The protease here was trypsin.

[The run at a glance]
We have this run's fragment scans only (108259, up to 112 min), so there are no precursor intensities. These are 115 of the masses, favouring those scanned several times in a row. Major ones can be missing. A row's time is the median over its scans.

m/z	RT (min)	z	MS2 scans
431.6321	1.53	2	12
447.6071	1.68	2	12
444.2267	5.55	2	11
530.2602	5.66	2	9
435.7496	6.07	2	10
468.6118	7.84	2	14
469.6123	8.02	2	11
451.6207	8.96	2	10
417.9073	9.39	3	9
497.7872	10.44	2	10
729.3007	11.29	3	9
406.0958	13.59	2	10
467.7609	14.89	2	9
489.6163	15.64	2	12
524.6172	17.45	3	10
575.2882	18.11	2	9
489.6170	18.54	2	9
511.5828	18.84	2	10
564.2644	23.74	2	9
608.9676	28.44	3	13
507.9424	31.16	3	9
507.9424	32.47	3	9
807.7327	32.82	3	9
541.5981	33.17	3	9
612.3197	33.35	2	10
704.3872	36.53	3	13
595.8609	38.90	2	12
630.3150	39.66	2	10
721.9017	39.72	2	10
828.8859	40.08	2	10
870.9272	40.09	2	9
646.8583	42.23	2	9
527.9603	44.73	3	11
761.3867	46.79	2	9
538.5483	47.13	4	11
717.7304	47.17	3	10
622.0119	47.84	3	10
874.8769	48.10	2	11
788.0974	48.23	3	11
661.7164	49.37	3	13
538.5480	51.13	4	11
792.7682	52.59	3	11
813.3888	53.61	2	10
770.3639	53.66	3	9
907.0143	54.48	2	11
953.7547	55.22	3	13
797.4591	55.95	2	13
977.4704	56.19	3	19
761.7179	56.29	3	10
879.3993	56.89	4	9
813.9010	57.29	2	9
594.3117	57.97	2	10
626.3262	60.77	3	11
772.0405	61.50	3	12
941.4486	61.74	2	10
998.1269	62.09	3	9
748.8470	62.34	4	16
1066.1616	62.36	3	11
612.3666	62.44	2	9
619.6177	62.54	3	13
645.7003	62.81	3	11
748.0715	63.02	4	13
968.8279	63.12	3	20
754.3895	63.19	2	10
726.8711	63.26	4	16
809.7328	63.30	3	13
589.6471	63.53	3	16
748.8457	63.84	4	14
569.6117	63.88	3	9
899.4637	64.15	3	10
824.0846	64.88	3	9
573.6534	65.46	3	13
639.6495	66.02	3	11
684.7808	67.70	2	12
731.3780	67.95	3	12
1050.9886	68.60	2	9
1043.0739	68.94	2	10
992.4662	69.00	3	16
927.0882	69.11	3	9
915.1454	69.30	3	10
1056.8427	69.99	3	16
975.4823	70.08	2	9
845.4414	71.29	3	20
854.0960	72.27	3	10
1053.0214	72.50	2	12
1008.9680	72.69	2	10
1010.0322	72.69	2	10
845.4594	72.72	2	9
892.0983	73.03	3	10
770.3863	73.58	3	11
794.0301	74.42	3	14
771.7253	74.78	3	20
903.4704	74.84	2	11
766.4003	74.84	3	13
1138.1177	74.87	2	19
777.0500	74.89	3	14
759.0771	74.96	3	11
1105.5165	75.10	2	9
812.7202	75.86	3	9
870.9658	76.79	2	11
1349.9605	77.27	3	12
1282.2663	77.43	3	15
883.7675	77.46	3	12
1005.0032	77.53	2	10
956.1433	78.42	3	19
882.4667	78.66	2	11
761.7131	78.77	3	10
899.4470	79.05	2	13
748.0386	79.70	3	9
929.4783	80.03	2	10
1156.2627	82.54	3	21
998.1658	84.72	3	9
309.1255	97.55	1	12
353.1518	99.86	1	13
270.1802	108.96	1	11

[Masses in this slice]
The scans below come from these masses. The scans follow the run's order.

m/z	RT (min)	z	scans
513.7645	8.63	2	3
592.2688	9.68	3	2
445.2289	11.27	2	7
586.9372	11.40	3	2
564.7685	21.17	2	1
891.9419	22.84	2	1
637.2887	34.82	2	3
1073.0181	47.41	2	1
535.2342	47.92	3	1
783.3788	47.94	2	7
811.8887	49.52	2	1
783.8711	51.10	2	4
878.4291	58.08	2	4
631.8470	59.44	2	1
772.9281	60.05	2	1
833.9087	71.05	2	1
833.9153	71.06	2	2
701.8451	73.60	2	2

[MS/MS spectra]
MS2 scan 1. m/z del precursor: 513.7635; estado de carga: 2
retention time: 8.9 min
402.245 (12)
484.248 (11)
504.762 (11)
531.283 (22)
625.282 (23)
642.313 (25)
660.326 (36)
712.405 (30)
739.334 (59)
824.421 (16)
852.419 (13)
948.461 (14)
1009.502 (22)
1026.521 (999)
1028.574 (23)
Suggested sequence: (pyro)-QVREENIR
Estimated probability: 95%
Labelled peaks: 402.25 (y3) | 504.76 (parent-H2O 2+) | 531.28 (y4) | 625.28 (b5) | 642.31 (y5-H2O) | 660.33 (y5) | 739.33 (b6) | 824.42 (a7) | 852.42 (b7) | 1026.52 (parent)

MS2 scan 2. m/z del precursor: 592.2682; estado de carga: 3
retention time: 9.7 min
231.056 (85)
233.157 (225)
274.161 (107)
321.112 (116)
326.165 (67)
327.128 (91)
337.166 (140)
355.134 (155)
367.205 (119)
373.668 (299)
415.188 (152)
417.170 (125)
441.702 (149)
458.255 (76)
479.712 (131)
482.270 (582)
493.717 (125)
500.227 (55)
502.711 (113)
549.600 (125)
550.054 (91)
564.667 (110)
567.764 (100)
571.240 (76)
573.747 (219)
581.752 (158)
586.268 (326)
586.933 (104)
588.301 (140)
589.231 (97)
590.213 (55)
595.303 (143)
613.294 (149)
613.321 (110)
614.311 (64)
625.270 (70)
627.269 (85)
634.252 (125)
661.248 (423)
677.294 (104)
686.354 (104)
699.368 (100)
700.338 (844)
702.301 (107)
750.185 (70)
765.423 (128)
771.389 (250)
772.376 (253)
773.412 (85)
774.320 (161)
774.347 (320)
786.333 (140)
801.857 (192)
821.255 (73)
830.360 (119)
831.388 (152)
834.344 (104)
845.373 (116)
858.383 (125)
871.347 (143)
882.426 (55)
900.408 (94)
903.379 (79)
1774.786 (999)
Suggested sequence: AGC(cam)DKEITEAAM(ox)PTHK
Estimated probability: 99%
Labelled peaks: 367.21 (y3-H2O) | 441.70 (y8-H2O 2+) | 482.27 (y4) | 493.72 (b9-H2O 2+) | 502.71 (b9 2+) | 573.75 (b11 2+) | 586.27 (parent-H2O 3+) | 613.29 (y11-H2O 2+) | 661.25 (b6) | 686.35 (y12 2+) | 700.34 (y6) | 771.39 (y7) | 774.35 (b7) | 858.38 (b8-NH3) | 882.43 (y8-H2O) | 900.41 (y8) | 1774.79 (parent)

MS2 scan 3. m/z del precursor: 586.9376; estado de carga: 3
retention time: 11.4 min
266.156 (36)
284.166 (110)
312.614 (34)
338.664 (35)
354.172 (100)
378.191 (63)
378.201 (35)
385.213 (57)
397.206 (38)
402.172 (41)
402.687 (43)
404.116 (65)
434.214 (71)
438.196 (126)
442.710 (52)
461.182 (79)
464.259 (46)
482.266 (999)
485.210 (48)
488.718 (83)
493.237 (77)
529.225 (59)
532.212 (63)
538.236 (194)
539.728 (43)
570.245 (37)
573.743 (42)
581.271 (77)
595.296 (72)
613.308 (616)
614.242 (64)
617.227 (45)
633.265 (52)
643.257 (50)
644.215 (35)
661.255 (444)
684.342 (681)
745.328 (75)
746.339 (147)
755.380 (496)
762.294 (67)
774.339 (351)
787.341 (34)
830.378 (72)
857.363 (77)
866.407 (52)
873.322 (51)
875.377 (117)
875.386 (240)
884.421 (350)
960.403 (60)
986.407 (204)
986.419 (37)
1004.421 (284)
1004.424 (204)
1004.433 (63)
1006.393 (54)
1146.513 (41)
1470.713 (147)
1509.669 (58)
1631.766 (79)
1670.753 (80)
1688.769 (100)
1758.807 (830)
Compared with scan 2, this peptide measures about 15.99 Da lighter. Shared peaks include that scan's b6, b7 and y4. Moved by the same mass: that scan's y6 to 684.34, y7 to 755.38, y8 to 884.42.
Suggested sequence: AGC(cam)DKEITEAAMPTHK
Estimated probability: 99%
Labelled peaks: 284.17 (y2) | 378.19 (y7 2+) | 385.21 (y3) | 404.12 (b4) | 438.20 (b8 2+) | 442.71 (y8 2+) | 464.26 (y4-H2O) | 482.27 (y4) | 493.24 (y9 2+) | 529.23 (b10-H2O 2+) | 532.21 (b5) | 538.24 (b10 2+) | 595.30 (y5-H2O) | 613.31 (y5) | 633.27 (a6) | 661.26 (b6) | 684.34 (y6) | 746.34 (a7) | 755.38 (y7) | 774.34 (b7) | 866.41 (y8-H2O) | 875.39 (b8) | 884.42 (y8) | 986.42 (b9-H2O) | 1004.43 (b9) | 1470.71 (y13) | 1670.75 (y15-NH3) | 1758.81 (parent)

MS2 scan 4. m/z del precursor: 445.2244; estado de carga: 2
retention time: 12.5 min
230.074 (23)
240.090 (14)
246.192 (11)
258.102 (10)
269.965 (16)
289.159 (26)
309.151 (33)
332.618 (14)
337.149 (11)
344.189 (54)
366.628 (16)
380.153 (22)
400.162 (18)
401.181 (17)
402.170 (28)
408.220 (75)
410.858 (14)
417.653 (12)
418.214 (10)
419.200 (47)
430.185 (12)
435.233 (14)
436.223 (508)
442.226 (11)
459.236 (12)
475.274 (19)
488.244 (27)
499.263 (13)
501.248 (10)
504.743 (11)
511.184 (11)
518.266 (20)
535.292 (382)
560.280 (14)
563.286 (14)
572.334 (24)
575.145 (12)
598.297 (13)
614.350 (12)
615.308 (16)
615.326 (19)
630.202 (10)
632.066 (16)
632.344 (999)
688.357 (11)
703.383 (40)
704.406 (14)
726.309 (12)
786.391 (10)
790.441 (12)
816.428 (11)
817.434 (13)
Suggested sequence: EGAPVFNR
Estimated probability: 99%
Labelled peaks: 258.10 (b3) | 289.16 (y2) | 337.15 (b4-H2O) | 418.21 (y3-H2O) | 419.20 (y3-NH3) | 436.22 (y3) | 518.27 (y4-NH3) | 535.29 (y4) | 615.33 (y5-NH3) | 632.34 (y5) | 703.38 (y6)

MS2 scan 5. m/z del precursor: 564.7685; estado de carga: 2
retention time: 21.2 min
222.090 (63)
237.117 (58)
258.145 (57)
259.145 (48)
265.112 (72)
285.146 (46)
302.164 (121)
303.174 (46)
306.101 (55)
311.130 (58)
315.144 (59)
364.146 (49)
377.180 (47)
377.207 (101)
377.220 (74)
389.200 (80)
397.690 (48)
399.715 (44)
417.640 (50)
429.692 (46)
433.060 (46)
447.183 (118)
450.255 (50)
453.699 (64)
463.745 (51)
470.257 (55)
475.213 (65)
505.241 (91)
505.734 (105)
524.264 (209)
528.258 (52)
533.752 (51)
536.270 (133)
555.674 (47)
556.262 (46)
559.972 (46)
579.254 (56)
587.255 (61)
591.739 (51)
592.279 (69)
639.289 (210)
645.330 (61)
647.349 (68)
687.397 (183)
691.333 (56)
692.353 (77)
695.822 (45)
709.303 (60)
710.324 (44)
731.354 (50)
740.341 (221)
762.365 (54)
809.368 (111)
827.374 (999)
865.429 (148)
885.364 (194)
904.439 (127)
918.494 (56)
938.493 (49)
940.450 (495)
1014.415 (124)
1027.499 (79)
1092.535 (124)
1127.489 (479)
Suggested sequence: TSLSTDFTEK
Estimated probability: 99%
Labelled peaks: 258.15 (y2-H2O) | 302.16 (b3) | 364.15 (internal-TDF) | 377.21 (y3) | 389.20 (b4) | 505.24 (y9-H2O 2+) | 505.73 (y9-NH3 2+) | 524.26 (y4) | 556.26 (parent-NH3 2+) | 587.26 (b6-H2O) | 639.29 (y5) | 740.34 (y6) | 809.37 (y7-H2O) | 827.37 (y7) | 940.45 (y8) | 1027.50 (y9)

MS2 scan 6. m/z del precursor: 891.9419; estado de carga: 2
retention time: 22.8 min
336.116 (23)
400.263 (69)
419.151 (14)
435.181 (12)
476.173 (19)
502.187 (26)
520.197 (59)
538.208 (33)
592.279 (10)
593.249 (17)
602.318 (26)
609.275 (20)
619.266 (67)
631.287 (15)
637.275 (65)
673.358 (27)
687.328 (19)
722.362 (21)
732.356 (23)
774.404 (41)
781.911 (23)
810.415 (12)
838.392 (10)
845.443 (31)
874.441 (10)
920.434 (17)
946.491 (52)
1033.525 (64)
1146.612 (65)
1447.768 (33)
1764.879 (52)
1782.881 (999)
Suggested sequence: YGDTTVLSTATASDKPR
Estimated probability: 99%
Labelled peaks: 336.12 (b3) | 400.26 (y3) | 419.15 (b4-H2O) | 520.20 (b5-H2O) | 538.21 (b5) | 602.32 (y5) | 619.27 (b6-H2O) | 637.28 (b6) | 673.36 (y6) | 732.36 (b7-H2O) | 774.40 (y7) | 781.91 (y15 2+) | 810.42 (y16 2+) | 845.44 (y8) | 920.43 (b9-H2O) | 946.49 (y9) | 1033.53 (y10) | 1146.61 (y11) | 1447.77 (y14) | 1782.88 (parent)

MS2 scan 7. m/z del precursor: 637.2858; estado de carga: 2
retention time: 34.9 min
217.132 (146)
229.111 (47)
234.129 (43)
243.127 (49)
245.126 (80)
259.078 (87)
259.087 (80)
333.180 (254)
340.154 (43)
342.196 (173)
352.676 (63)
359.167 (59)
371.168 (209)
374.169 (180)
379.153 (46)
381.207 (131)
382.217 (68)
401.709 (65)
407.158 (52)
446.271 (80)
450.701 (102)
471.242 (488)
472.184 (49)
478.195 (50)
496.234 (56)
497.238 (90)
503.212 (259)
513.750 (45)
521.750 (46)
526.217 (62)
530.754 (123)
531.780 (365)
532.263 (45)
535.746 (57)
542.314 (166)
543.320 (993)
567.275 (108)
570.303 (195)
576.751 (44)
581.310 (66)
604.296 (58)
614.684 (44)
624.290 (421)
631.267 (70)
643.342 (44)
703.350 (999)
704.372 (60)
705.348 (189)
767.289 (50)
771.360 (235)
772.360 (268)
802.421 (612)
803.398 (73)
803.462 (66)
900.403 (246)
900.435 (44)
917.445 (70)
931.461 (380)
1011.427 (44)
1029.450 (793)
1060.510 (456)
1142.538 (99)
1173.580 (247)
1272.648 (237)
Suggested sequence: none found
Some peaks fit a peptide that may have been co-isolated: VLEEVC(cam)PLSAR, 2+, precursor 636.83. Ions: 446.27 (y4) | 471.24 (b4) | 802.42 (y7) | 931.46 (y8) | 1060.51 (y9)

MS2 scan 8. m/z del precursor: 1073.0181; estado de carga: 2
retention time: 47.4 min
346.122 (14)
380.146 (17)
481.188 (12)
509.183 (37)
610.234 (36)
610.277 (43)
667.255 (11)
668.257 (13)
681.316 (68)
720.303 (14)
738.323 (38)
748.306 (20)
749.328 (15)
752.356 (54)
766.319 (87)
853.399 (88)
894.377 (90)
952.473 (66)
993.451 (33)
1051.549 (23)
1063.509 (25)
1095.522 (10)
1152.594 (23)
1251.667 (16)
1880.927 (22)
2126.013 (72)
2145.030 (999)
Suggested sequence: YTDETGVQVTVVTAADGQYK
Estimated probability: 99%
Labelled peaks: 346.12 (internal-TDE) | 380.15 (b3) | 481.19 (a4) | 509.18 (b4) | 610.23 (b5) | 610.28 (y5) | 667.26 (b6) | 681.32 (y6) | 748.31 (b7-H2O) | 752.36 (y7) | 766.32 (b7) | 853.40 (y8) | 894.38 (b8) | 952.47 (y9) | 993.45 (b9) | 1051.55 (y10) | 1152.59 (y11) | 1251.67 (y12) | 1880.93 (y18) | 2145.03 (parent)

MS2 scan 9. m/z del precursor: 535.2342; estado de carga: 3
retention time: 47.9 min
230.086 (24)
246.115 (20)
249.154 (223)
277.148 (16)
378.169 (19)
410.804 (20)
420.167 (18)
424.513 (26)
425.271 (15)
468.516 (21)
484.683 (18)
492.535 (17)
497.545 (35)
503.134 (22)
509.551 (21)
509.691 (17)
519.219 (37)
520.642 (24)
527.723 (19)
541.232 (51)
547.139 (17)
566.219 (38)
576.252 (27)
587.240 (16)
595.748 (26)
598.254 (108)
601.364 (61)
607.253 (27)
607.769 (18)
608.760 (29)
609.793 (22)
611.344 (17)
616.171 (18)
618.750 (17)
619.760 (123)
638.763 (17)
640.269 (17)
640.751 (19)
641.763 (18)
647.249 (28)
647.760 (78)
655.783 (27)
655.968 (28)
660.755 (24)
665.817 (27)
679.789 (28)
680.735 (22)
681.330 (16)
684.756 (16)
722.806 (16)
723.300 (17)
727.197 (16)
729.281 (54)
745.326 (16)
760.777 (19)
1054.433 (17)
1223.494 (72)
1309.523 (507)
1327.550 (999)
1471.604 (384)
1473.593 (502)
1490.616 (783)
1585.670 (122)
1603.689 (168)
Suggested sequence: unidentified

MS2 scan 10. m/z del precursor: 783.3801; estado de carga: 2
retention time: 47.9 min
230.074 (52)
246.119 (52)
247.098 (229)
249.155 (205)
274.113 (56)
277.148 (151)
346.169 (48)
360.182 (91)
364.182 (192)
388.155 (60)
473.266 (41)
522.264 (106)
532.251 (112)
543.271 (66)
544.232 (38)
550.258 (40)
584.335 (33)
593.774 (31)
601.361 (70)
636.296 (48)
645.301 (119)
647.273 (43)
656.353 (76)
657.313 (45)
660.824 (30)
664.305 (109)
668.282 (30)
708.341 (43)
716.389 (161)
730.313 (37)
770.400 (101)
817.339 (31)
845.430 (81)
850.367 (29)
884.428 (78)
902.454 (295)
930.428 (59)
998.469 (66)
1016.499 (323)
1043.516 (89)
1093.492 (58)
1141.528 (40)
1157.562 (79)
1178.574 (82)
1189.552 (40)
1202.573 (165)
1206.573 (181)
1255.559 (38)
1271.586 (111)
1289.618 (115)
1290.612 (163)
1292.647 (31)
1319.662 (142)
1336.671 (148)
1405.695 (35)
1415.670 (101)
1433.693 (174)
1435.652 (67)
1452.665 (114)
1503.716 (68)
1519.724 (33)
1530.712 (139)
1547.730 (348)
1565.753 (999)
Suggested sequence: LYSWNGEDKLINN
Estimated probability: 99%
Labelled peaks: 230.07 (y2-NH3) | 247.10 (y2) | 249.16 (a2) | 277.15 (b2) | 346.17 (b3-H2O) | 360.18 (y3) | 364.18 (b3) | 473.27 (y4) | 522.26 (a4) | 532.25 (b4-H2O) | 550.26 (b4) | 584.34 (y5-NH3) | 601.36 (y5) | 636.30 (y11-H2O 2+) | 645.30 (y11 2+) | 647.27 (b5-NH3) | 664.31 (b5) | 708.34 (b12-H2O 2+) | 716.39 (y6) | 845.43 (y7) | 850.37 (b7) | 884.43 (y8-H2O) | 902.45 (y8) | 998.47 (y9-H2O) | 1016.50 (y9) | 1093.49 (b9) | 1178.57 (a10) | 1189.55 (b10-NH3) | 1202.57 (y10) | 1206.57 (b10) | 1271.59 (y11-H2O) | 1289.62 (y11) | 1290.61 (y11 13C) | 1319.66 (b11) | 1405.70 (a12) | 1415.67 (b12-H2O) | 1433.69 (b12) | 1435.65 (y12-NH3) | 1452.67 (y12) | 1565.75 (parent)

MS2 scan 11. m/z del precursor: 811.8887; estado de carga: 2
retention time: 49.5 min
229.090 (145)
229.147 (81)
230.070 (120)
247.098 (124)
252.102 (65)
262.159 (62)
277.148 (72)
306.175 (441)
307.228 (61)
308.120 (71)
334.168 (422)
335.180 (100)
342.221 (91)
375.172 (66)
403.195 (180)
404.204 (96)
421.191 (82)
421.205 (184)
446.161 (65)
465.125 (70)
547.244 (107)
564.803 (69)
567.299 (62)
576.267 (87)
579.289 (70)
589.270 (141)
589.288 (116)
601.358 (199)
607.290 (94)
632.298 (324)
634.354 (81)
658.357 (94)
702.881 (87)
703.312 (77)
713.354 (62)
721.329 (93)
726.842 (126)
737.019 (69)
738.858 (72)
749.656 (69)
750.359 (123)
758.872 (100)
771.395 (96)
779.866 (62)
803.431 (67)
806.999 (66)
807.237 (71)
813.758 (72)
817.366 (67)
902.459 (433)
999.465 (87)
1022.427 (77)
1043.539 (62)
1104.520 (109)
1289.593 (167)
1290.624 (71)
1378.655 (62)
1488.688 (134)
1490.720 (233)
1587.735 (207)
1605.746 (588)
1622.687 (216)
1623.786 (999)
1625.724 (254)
Compared with scan 10, the neutral mass is about 57.02 Da heavier. The peaks in common include that scan's y5, y8 and y11. Shifted by that mass: that scan's b3 to 421.21, b4 to 607.29, b5 to 721.33, b12 to 1490.72.
Suggested sequence: (cam)-LYSWNGEDKLINN
Estimated probability: 85%
Other possibilities: something unlisted, probability 15%
Labelled peaks: 229.09 (y2-H2O) | 306.18 (a2) | 403.20 (b3-H2O) | 421.21 (b3) | 579.29 (a4) | 589.27 (b4-H2O) | 601.36 (y5) | 607.29 (b4) | 632.30 (b10 2+) | 703.31 (b5-H2O) | 721.33 (b5) | 726.84 (y12 2+) | 902.46 (y8) | 999.47 (y9-NH3) | 1022.43 (b8) | 1289.59 (y11) | 1490.72 (b12)

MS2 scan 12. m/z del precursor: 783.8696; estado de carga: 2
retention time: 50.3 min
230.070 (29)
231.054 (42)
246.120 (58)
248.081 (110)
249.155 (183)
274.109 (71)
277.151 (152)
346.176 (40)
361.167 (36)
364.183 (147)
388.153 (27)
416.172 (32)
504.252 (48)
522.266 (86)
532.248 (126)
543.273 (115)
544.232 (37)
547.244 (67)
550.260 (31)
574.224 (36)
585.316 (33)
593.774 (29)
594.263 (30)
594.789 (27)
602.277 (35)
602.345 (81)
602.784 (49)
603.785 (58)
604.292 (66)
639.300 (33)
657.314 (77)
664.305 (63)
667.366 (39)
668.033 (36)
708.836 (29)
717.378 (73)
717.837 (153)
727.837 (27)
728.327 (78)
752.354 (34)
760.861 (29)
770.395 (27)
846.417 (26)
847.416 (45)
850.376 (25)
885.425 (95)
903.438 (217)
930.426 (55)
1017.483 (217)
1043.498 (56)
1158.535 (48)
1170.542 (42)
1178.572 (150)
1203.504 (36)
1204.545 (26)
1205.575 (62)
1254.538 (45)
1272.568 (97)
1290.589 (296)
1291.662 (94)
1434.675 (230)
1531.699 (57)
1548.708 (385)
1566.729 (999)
Against scan 10, this peptide measures about 0.98 Da heavier. The peaks in common include that scan's b2, b3, b4, b5 and b7. Moved by the same mass: scan 10's b12 to 1434.68, y2 to 248.08, y3 to 361.17, y5 to 602.35, y6 to 717.38.
Suggested sequence: LYSWNGEDKLIN(deam)N
Estimated probability: 95%
Labelled peaks: 231.05 (y2-NH3) | 248.08 (y2) | 249.16 (a2) | 277.15 (b2) | 346.18 (b3-H2O) | 361.17 (y3) | 364.18 (b3) | 522.27 (a4) | 532.25 (b4-H2O) | 547.24 (b9 2+) | 550.26 (b4) | 585.32 (y5-NH3) | 593.77 (y10-NH3 2+) | 594.79 (b10-H2O 2+) | 602.28 (y10 2+) | 602.35 (y5) | 602.78 (y10 2+ 13C) | 603.79 (b10 2+) | 604.29 (b10 2+ 13C) | 664.31 (b5) | 708.84 (b12-H2O 2+) | 717.38 (y6) | 717.84 (b12 2+) | 846.42 (y7) | 850.38 (b7) | 885.43 (y8-H2O) | 903.44 (y8) | 1017.48 (y9) | 1272.57 (y11-H2O) | 1290.59 (y11) | 1434.68 (b12) | 1566.73 (parent)

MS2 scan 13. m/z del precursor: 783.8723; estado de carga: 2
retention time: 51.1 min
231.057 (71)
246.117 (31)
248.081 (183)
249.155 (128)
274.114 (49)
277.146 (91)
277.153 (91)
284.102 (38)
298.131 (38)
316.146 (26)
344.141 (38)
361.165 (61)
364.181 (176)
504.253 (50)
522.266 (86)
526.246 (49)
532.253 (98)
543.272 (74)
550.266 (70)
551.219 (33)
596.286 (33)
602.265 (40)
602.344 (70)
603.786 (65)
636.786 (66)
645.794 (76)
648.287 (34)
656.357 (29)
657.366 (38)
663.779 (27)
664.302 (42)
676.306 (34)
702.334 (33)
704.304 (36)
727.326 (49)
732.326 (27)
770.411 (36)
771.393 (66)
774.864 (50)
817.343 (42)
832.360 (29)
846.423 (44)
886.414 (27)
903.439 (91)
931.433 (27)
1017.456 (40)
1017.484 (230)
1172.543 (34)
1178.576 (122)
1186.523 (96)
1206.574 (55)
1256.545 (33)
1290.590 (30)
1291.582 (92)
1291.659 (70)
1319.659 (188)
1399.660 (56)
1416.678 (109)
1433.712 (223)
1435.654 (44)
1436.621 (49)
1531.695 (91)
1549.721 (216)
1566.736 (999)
Same precursor as scan 12. Recurring here: scan 12's b5, b10 2+, y3, y5, y7, y8, y9 and y11.
Suggested sequence: LYSWNGEDKLIN(deam)N
Estimated probability: 90%
Other possibilities: LYSWNGEDKLINN(deam), probability 10%
Labelled peaks (best match): 231.06 (y2-NH3) | 249.16 (a2) | 277.15 (b2) | 344.14 (y3-NH3) | 361.17 (y3) | 364.18 (b3) | 522.27 (a4) | 532.25 (b4-H2O) | 550.27 (b4) | 551.22 (internal-YSWN) | 602.34 (y5) | 603.79 (b10 2+) | 636.79 (y11-H2O 2+) | 645.79 (y11 2+) | 664.30 (b5) | 704.30 (b6-NH3) | 727.33 (y12 2+) | 774.86 (parent-H2O 2+) | 832.36 (b7-H2O) | 846.42 (y7) | 886.41 (y8-NH3) | 903.44 (y8) | 1017.48 (y9) | 1178.58 (a10) | 1186.52 (y10-NH3) | 1206.57 (b10) | 1290.59 (y11) | 1291.66 (a11) | 1319.66 (b11) | 1416.68 (b12-H2O) | 1435.65 (y12-H2O) | 1436.62 (y12-NH3) | 1566.74 (parent)

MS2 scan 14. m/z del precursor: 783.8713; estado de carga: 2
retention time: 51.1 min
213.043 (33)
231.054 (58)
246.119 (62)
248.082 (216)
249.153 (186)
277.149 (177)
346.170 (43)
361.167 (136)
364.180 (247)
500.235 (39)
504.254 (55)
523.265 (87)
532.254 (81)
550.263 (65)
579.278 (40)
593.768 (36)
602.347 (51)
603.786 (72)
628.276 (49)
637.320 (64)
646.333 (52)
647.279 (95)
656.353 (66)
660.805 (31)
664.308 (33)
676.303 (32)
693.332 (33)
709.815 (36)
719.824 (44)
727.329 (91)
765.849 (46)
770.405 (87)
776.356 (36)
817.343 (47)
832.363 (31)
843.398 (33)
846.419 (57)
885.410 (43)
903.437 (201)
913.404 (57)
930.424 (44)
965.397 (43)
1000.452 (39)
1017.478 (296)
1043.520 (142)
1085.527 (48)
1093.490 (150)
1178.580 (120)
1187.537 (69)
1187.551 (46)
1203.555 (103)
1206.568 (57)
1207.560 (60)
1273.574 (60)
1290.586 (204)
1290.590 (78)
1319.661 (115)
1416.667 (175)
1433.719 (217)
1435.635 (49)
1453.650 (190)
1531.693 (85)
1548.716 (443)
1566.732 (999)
The same precursor as scan 13 and at about the same time. A modification may sit on another residue here, which would move the fragments between the two sites. Recurring here: that scan's b11, y3, y5, y7, y8, y9, y11 and y12 2+.
Suggested sequence: LYSWNGEDKLINN(deam)
Estimated probability: 75%
Other possibilities: LYSWNGEDKLIN(deam)N, probability 25%
Labelled peaks (best match): 248.08 (y2) | 277.15 (b2) | 346.17 (b3-H2O) | 361.17 (y3) | 364.18 (b3) | 500.24 (y9-H2O 2+) | 532.25 (b4-H2O) | 550.26 (b4) | 593.77 (y10-NH3 2+) | 602.35 (y5) | 603.79 (b10 2+) | 647.28 (b5-NH3) | 664.31 (b5) | 727.33 (y12 2+) | 832.36 (b7-H2O) | 846.42 (y7) | 903.44 (y8) | 965.40 (b8) | 1000.45 (y9-NH3) | 1017.48 (y9) | 1093.49 (b9) | 1178.58 (a10) | 1203.56 (y10) | 1206.57 (b10) | 1273.57 (y11-NH3) | 1290.59 (y11) | 1319.66 (b11) | 1416.67 (b12-NH3) | 1435.64 (y12-H2O) | 1453.65 (y12) | 1566.73 (parent)

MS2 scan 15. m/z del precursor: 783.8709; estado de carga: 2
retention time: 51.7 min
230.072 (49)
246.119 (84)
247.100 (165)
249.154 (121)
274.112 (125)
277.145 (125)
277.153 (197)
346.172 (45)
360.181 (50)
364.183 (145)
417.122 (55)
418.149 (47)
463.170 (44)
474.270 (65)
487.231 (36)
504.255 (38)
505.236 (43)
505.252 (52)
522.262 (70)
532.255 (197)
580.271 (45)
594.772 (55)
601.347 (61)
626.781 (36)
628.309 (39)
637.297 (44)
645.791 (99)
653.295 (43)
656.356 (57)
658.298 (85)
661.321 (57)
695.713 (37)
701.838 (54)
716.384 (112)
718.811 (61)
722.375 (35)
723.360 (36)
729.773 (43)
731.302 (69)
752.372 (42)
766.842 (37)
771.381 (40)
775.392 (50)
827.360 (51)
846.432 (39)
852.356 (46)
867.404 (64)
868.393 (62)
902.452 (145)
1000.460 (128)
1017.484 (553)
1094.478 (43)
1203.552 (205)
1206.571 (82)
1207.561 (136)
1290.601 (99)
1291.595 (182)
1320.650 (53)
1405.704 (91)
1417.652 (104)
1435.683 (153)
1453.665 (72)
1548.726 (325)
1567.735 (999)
Same precursor as scan 12. A modification may sit on another residue here, which would move the fragments between the two sites. Shared peaks include scan 12's b2, b3, y9 and y11.
Suggested sequence: LYSWN(deam)GEDKLINN
Estimated probability: 99%
Labelled peaks: 230.07 (y2-NH3) | 247.10 (y2) | 249.15 (a2) | 277.15 (b2) | 346.17 (b3-H2O) | 360.18 (y3) | 364.18 (b3) | 417.12 (internal-N(deam)GED) | 532.26 (b4-H2O) | 637.30 (y11-NH3 2+) | 645.79 (y11 2+) | 716.38 (y6) | 718.81 (y12-NH3 2+) | 902.45 (y8) | 1000.46 (y9-NH3) | 1017.48 (y9) | 1094.48 (b9) | 1203.55 (y10) | 1207.56 (b10) | 1290.60 (y11) | 1320.65 (b11) | 1417.65 (b12-NH3) | 1453.67 (y12)

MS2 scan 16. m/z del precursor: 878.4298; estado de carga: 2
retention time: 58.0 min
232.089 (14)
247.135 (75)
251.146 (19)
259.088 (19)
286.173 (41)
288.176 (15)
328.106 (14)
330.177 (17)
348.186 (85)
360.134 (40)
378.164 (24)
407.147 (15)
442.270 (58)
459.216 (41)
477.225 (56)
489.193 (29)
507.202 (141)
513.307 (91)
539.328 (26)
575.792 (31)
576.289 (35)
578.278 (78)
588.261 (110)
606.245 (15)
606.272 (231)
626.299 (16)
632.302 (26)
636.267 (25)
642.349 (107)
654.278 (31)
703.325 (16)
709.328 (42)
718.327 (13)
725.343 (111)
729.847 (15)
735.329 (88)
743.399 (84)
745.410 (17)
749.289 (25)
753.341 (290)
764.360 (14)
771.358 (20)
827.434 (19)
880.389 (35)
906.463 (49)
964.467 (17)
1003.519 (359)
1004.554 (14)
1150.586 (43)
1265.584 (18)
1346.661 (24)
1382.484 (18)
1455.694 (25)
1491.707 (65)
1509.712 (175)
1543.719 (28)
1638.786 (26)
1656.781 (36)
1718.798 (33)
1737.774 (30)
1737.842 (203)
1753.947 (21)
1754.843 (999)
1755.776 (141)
Suggested sequence: VFTEEFPYTEARPAV
Estimated probability: 99%
Labelled peaks: 259.09 (internal-EE) | 286.17 (y3) | 330.18 (b3-H2O) | 348.19 (b3) | 378.16 (internal-FTE) | 442.27 (y4) | 459.22 (b4-H2O) | 477.23 (b4) | 507.20 (internal-FTEE) | 513.31 (y5) | 575.79 (y10 2+) | 576.29 (y10 2+ 13C) | 578.28 (a5) | 588.26 (b5-H2O) | 606.27 (b5) | 642.35 (y6) | 725.34 (a6) | 735.33 (b6-H2O) | 743.40 (y7) | 753.34 (b6) | 906.46 (y8) | 1003.52 (y9) | 1150.59 (y10) | 1491.71 (y13-H2O) | 1509.71 (y13) | 1638.79 (b14) | 1656.78 (y14)

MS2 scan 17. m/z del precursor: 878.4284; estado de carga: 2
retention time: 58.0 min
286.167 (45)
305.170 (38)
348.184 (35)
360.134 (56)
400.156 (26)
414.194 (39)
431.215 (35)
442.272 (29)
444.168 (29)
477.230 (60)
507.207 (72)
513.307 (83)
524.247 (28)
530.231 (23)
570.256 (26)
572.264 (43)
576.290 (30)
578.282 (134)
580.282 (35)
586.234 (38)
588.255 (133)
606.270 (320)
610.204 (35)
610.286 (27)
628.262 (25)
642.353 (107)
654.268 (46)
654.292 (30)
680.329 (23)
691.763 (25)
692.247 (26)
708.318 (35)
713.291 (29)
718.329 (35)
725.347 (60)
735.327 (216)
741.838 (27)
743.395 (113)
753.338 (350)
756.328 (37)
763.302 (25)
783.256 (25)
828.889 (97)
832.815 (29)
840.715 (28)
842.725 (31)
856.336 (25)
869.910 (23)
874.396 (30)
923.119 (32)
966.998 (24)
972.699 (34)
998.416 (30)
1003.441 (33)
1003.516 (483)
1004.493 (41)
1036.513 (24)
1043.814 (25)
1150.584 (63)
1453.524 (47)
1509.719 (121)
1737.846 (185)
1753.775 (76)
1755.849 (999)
The same precursor as scan 16 and at about the same time. Shared peaks include that scan's b6, y4, y5, y6, y7, y9, y10 and y13.
Suggested sequence: VFTEEFPYTEARPAV
Estimated probability: 99%
Labelled peaks: 348.18 (b3) | 360.13 (internal-TEE) | 442.27 (y4) | 477.23 (b4) | 507.21 (internal-FTEE) | 513.31 (y5) | 588.26 (b5-H2O) | 606.27 (b5) | 642.35 (y6) | 725.35 (a6) | 735.33 (b6-H2O) | 743.40 (y7) | 753.34 (b6) | 828.89 (y14 2+) | 869.91 (parent-NH3 2+) | 1003.52 (y9) | 1150.58 (y10) | 1509.72 (y13) | 1755.85 (parent)

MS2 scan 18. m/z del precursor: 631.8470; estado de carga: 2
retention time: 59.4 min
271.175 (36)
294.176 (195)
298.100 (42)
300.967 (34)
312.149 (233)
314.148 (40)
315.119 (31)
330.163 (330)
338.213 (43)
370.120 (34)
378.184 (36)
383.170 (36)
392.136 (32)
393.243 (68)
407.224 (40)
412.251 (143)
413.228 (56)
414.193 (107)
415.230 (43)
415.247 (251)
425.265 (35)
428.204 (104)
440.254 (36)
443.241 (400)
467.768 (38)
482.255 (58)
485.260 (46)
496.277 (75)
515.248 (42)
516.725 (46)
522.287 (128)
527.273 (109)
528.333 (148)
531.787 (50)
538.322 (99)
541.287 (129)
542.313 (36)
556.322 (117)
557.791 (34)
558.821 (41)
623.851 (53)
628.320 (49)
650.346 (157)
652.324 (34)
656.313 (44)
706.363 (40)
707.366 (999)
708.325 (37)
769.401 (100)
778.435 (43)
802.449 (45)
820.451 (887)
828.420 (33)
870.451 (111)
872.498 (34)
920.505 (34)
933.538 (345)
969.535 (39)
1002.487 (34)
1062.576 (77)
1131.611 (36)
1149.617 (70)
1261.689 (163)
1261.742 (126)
Suggested sequence: LSELLGQEVKF
Estimated probability: 99%
Labelled peaks: 294.18 (y2) | 312.15 (b3-H2O) | 330.16 (b3) | 393.24 (y3) | 412.25 (internal-LLGQ) | 414.19 (internal-GQEV) | 443.24 (b4) | 522.29 (y4) | 531.79 (y9 2+) | 538.32 (b5-H2O) | 650.35 (y5) | 707.37 (y6) | 802.45 (y7-H2O) | 820.45 (y7) | 870.45 (b8) | 933.54 (y8) | 1062.58 (y9) | 1149.62 (y10)

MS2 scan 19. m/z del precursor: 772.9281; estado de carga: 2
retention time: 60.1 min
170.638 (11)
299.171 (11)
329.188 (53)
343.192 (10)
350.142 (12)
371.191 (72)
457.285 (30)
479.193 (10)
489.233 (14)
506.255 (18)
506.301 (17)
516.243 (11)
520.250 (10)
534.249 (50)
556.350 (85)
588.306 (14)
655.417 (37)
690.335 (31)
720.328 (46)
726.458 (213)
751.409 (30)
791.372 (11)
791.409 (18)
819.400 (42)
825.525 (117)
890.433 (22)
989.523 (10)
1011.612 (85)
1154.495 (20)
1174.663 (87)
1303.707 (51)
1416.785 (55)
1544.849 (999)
Suggested sequence: GALEYWVAVVKPGR
Estimated probability: 99%
Labelled peaks: 329.19 (y3) | 343.19 (a4) | 371.19 (b4) | 457.29 (y4) | 506.26 (a5) | 506.30 (y9 2+) | 516.24 (b5-H2O) | 520.25 (internal-YWVA) | 534.25 (b5) | 556.35 (y5) | 655.42 (y6) | 720.33 (b6) | 726.46 (y7) | 819.40 (b7) | 825.53 (y8) | 890.43 (b8) | 989.52 (b9) | 1011.61 (y9) | 1174.66 (y10) | 1303.71 (y11) | 1416.79 (y12) | 1544.85 (parent)

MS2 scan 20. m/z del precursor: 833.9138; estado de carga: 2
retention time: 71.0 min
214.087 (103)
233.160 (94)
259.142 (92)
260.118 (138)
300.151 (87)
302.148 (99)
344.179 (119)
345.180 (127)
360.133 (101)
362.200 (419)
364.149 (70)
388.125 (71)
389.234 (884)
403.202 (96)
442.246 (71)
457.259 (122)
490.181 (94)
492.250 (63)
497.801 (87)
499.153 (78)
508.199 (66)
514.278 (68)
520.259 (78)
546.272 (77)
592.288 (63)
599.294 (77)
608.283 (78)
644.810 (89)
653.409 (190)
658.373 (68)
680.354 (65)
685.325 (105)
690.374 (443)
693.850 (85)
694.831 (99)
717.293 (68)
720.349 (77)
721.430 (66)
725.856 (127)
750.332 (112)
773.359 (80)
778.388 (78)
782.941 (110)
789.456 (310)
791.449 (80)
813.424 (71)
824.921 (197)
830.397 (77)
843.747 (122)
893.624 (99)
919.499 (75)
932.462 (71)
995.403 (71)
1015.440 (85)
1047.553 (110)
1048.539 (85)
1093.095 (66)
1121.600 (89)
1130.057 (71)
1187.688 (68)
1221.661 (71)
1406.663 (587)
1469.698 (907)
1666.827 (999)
Suggested sequence: IFTEEEEVMAVIEK
Estimated probability: 90%
Labelled peaks: 233.16 (a2) | 362.20 (b3) | 389.23 (y3) | 644.81 (y11-NH3 2+) | 690.37 (y6) | 694.83 (y12-H2O 2+) | 789.46 (y7) | 824.92 (parent-H2O 2+) | 1047.55 (y9) | 1406.66 (y12)

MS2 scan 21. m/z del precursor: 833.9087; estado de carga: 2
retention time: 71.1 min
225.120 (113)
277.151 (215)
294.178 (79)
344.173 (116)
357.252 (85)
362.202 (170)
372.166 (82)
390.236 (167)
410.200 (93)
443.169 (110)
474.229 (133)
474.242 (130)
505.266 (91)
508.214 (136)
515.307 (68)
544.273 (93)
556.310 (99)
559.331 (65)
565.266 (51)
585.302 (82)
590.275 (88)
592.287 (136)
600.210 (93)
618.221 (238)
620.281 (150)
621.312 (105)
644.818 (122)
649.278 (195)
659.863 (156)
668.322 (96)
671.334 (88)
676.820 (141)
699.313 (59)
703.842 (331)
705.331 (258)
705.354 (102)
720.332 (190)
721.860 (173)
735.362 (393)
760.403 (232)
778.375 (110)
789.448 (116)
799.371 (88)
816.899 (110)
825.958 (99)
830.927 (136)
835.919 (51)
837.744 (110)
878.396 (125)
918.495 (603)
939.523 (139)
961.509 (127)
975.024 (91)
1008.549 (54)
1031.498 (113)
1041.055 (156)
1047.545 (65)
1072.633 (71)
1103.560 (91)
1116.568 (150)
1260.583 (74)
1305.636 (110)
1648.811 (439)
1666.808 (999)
Same precursor as scan 20 and at about the same time. The peaks in common include that scan's b3, y7 and y9.
Suggested sequence: IFTEEEEVMAVIEK
Estimated probability: 90%
Labelled peaks: 362.20 (b3) | 620.28 (b5) | 703.84 (y12 2+) | 789.45 (y7) | 918.50 (y8) | 1047.55 (y9) | 1260.58 (b11-H2O) | 1305.64 (y11)

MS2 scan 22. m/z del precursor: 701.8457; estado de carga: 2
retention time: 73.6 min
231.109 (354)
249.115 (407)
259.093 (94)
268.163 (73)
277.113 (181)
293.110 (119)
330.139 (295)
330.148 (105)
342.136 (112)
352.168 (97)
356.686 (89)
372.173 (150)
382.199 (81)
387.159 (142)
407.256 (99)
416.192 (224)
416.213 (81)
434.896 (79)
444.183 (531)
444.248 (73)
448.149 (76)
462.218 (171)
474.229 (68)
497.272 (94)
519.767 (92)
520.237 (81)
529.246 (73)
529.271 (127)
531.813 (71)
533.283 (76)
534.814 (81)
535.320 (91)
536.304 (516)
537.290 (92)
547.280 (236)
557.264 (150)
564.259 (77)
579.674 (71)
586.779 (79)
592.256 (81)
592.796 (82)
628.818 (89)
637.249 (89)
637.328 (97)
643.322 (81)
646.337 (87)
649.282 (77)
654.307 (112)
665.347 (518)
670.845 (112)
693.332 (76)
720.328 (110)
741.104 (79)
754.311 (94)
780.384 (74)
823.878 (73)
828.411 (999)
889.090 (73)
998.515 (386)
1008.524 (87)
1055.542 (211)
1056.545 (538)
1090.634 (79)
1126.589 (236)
Suggested sequence: EFAGGLYEELFK
Estimated probability: 99%
Labelled peaks: 259.09 (internal-EE) | 277.11 (b2) | 293.11 (internal-YE) | 330.15 (b3-H2O) | 372.17 (internal-EEL) | 387.16 (b4-H2O) | 444.18 (b5-H2O) | 519.77 (y9-NH3 2+) | 536.30 (y4) | 557.26 (b6-H2O) | 628.82 (y11-NH3 2+) | 637.33 (y11 2+) | 665.35 (y5) | 693.33 (parent-NH3 2+) | 720.33 (b7-H2O) | 828.41 (y6) | 998.52 (y8) | 1055.54 (y9) | 1126.59 (y10)

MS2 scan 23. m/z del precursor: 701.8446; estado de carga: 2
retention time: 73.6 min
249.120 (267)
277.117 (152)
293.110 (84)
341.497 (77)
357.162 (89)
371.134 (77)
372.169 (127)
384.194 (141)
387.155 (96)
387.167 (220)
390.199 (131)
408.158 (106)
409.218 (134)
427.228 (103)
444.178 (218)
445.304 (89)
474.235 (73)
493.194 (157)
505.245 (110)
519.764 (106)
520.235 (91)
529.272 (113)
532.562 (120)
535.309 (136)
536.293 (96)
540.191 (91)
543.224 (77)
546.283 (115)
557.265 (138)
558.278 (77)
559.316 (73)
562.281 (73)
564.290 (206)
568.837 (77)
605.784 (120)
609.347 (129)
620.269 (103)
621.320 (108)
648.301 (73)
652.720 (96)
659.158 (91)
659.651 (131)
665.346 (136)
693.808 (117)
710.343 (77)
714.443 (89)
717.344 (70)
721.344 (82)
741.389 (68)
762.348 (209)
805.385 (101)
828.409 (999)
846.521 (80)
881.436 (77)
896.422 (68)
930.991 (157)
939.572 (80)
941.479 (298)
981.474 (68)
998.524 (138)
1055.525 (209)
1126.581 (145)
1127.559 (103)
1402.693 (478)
Same precursor as scan 22 and at about the same time. The peaks in common include that scan's b2, y5, y6, y8, y9 and y10.
Suggested sequence: EFAGGLYEELFK
Estimated probability: 99%
Labelled peaks: 249.12 (a2) | 277.12 (b2) | 387.17 (b4-H2O) | 390.20 (internal-ELF) | 444.18 (b5-H2O) | 519.76 (y9-NH3 2+) | 557.27 (b6-H2O) | 665.35 (y5) | 828.41 (y6) | 941.48 (y7) | 981.47 (y8-NH3) | 998.52 (y8) | 1055.53 (y9) | 1126.58 (y10)

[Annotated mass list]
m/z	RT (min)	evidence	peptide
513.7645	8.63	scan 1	(pyro)-QVREENIR
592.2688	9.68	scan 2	AGC(cam)DKEITEAAM(ox)PTHK
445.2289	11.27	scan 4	EGAPVFNR
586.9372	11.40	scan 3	AGC(cam)DKEITEAAMPTHK
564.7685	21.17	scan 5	TSLSTDFTEK
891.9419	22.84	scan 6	YGDTTVLSTATASDKPR
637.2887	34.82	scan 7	unassigned
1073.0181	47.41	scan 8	YTDETGVQVTVVTAADGQYK
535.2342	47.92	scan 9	unassigned
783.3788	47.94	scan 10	LYSWNGEDKLINN
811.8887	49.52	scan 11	(cam)-LYSWNGEDKLINN
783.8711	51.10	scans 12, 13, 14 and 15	LYSWN(deam)GEDKLINN
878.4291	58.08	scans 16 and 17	VFTEEFPYTEARPAV
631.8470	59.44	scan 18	LSELLGQEVKF
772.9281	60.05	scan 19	GALEYWVAVVKPGR
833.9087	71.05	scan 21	IFTEEEEVMAVIEK
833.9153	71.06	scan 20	IFTEEEEVMAVIEK
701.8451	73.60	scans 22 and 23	EFAGGLYEELFK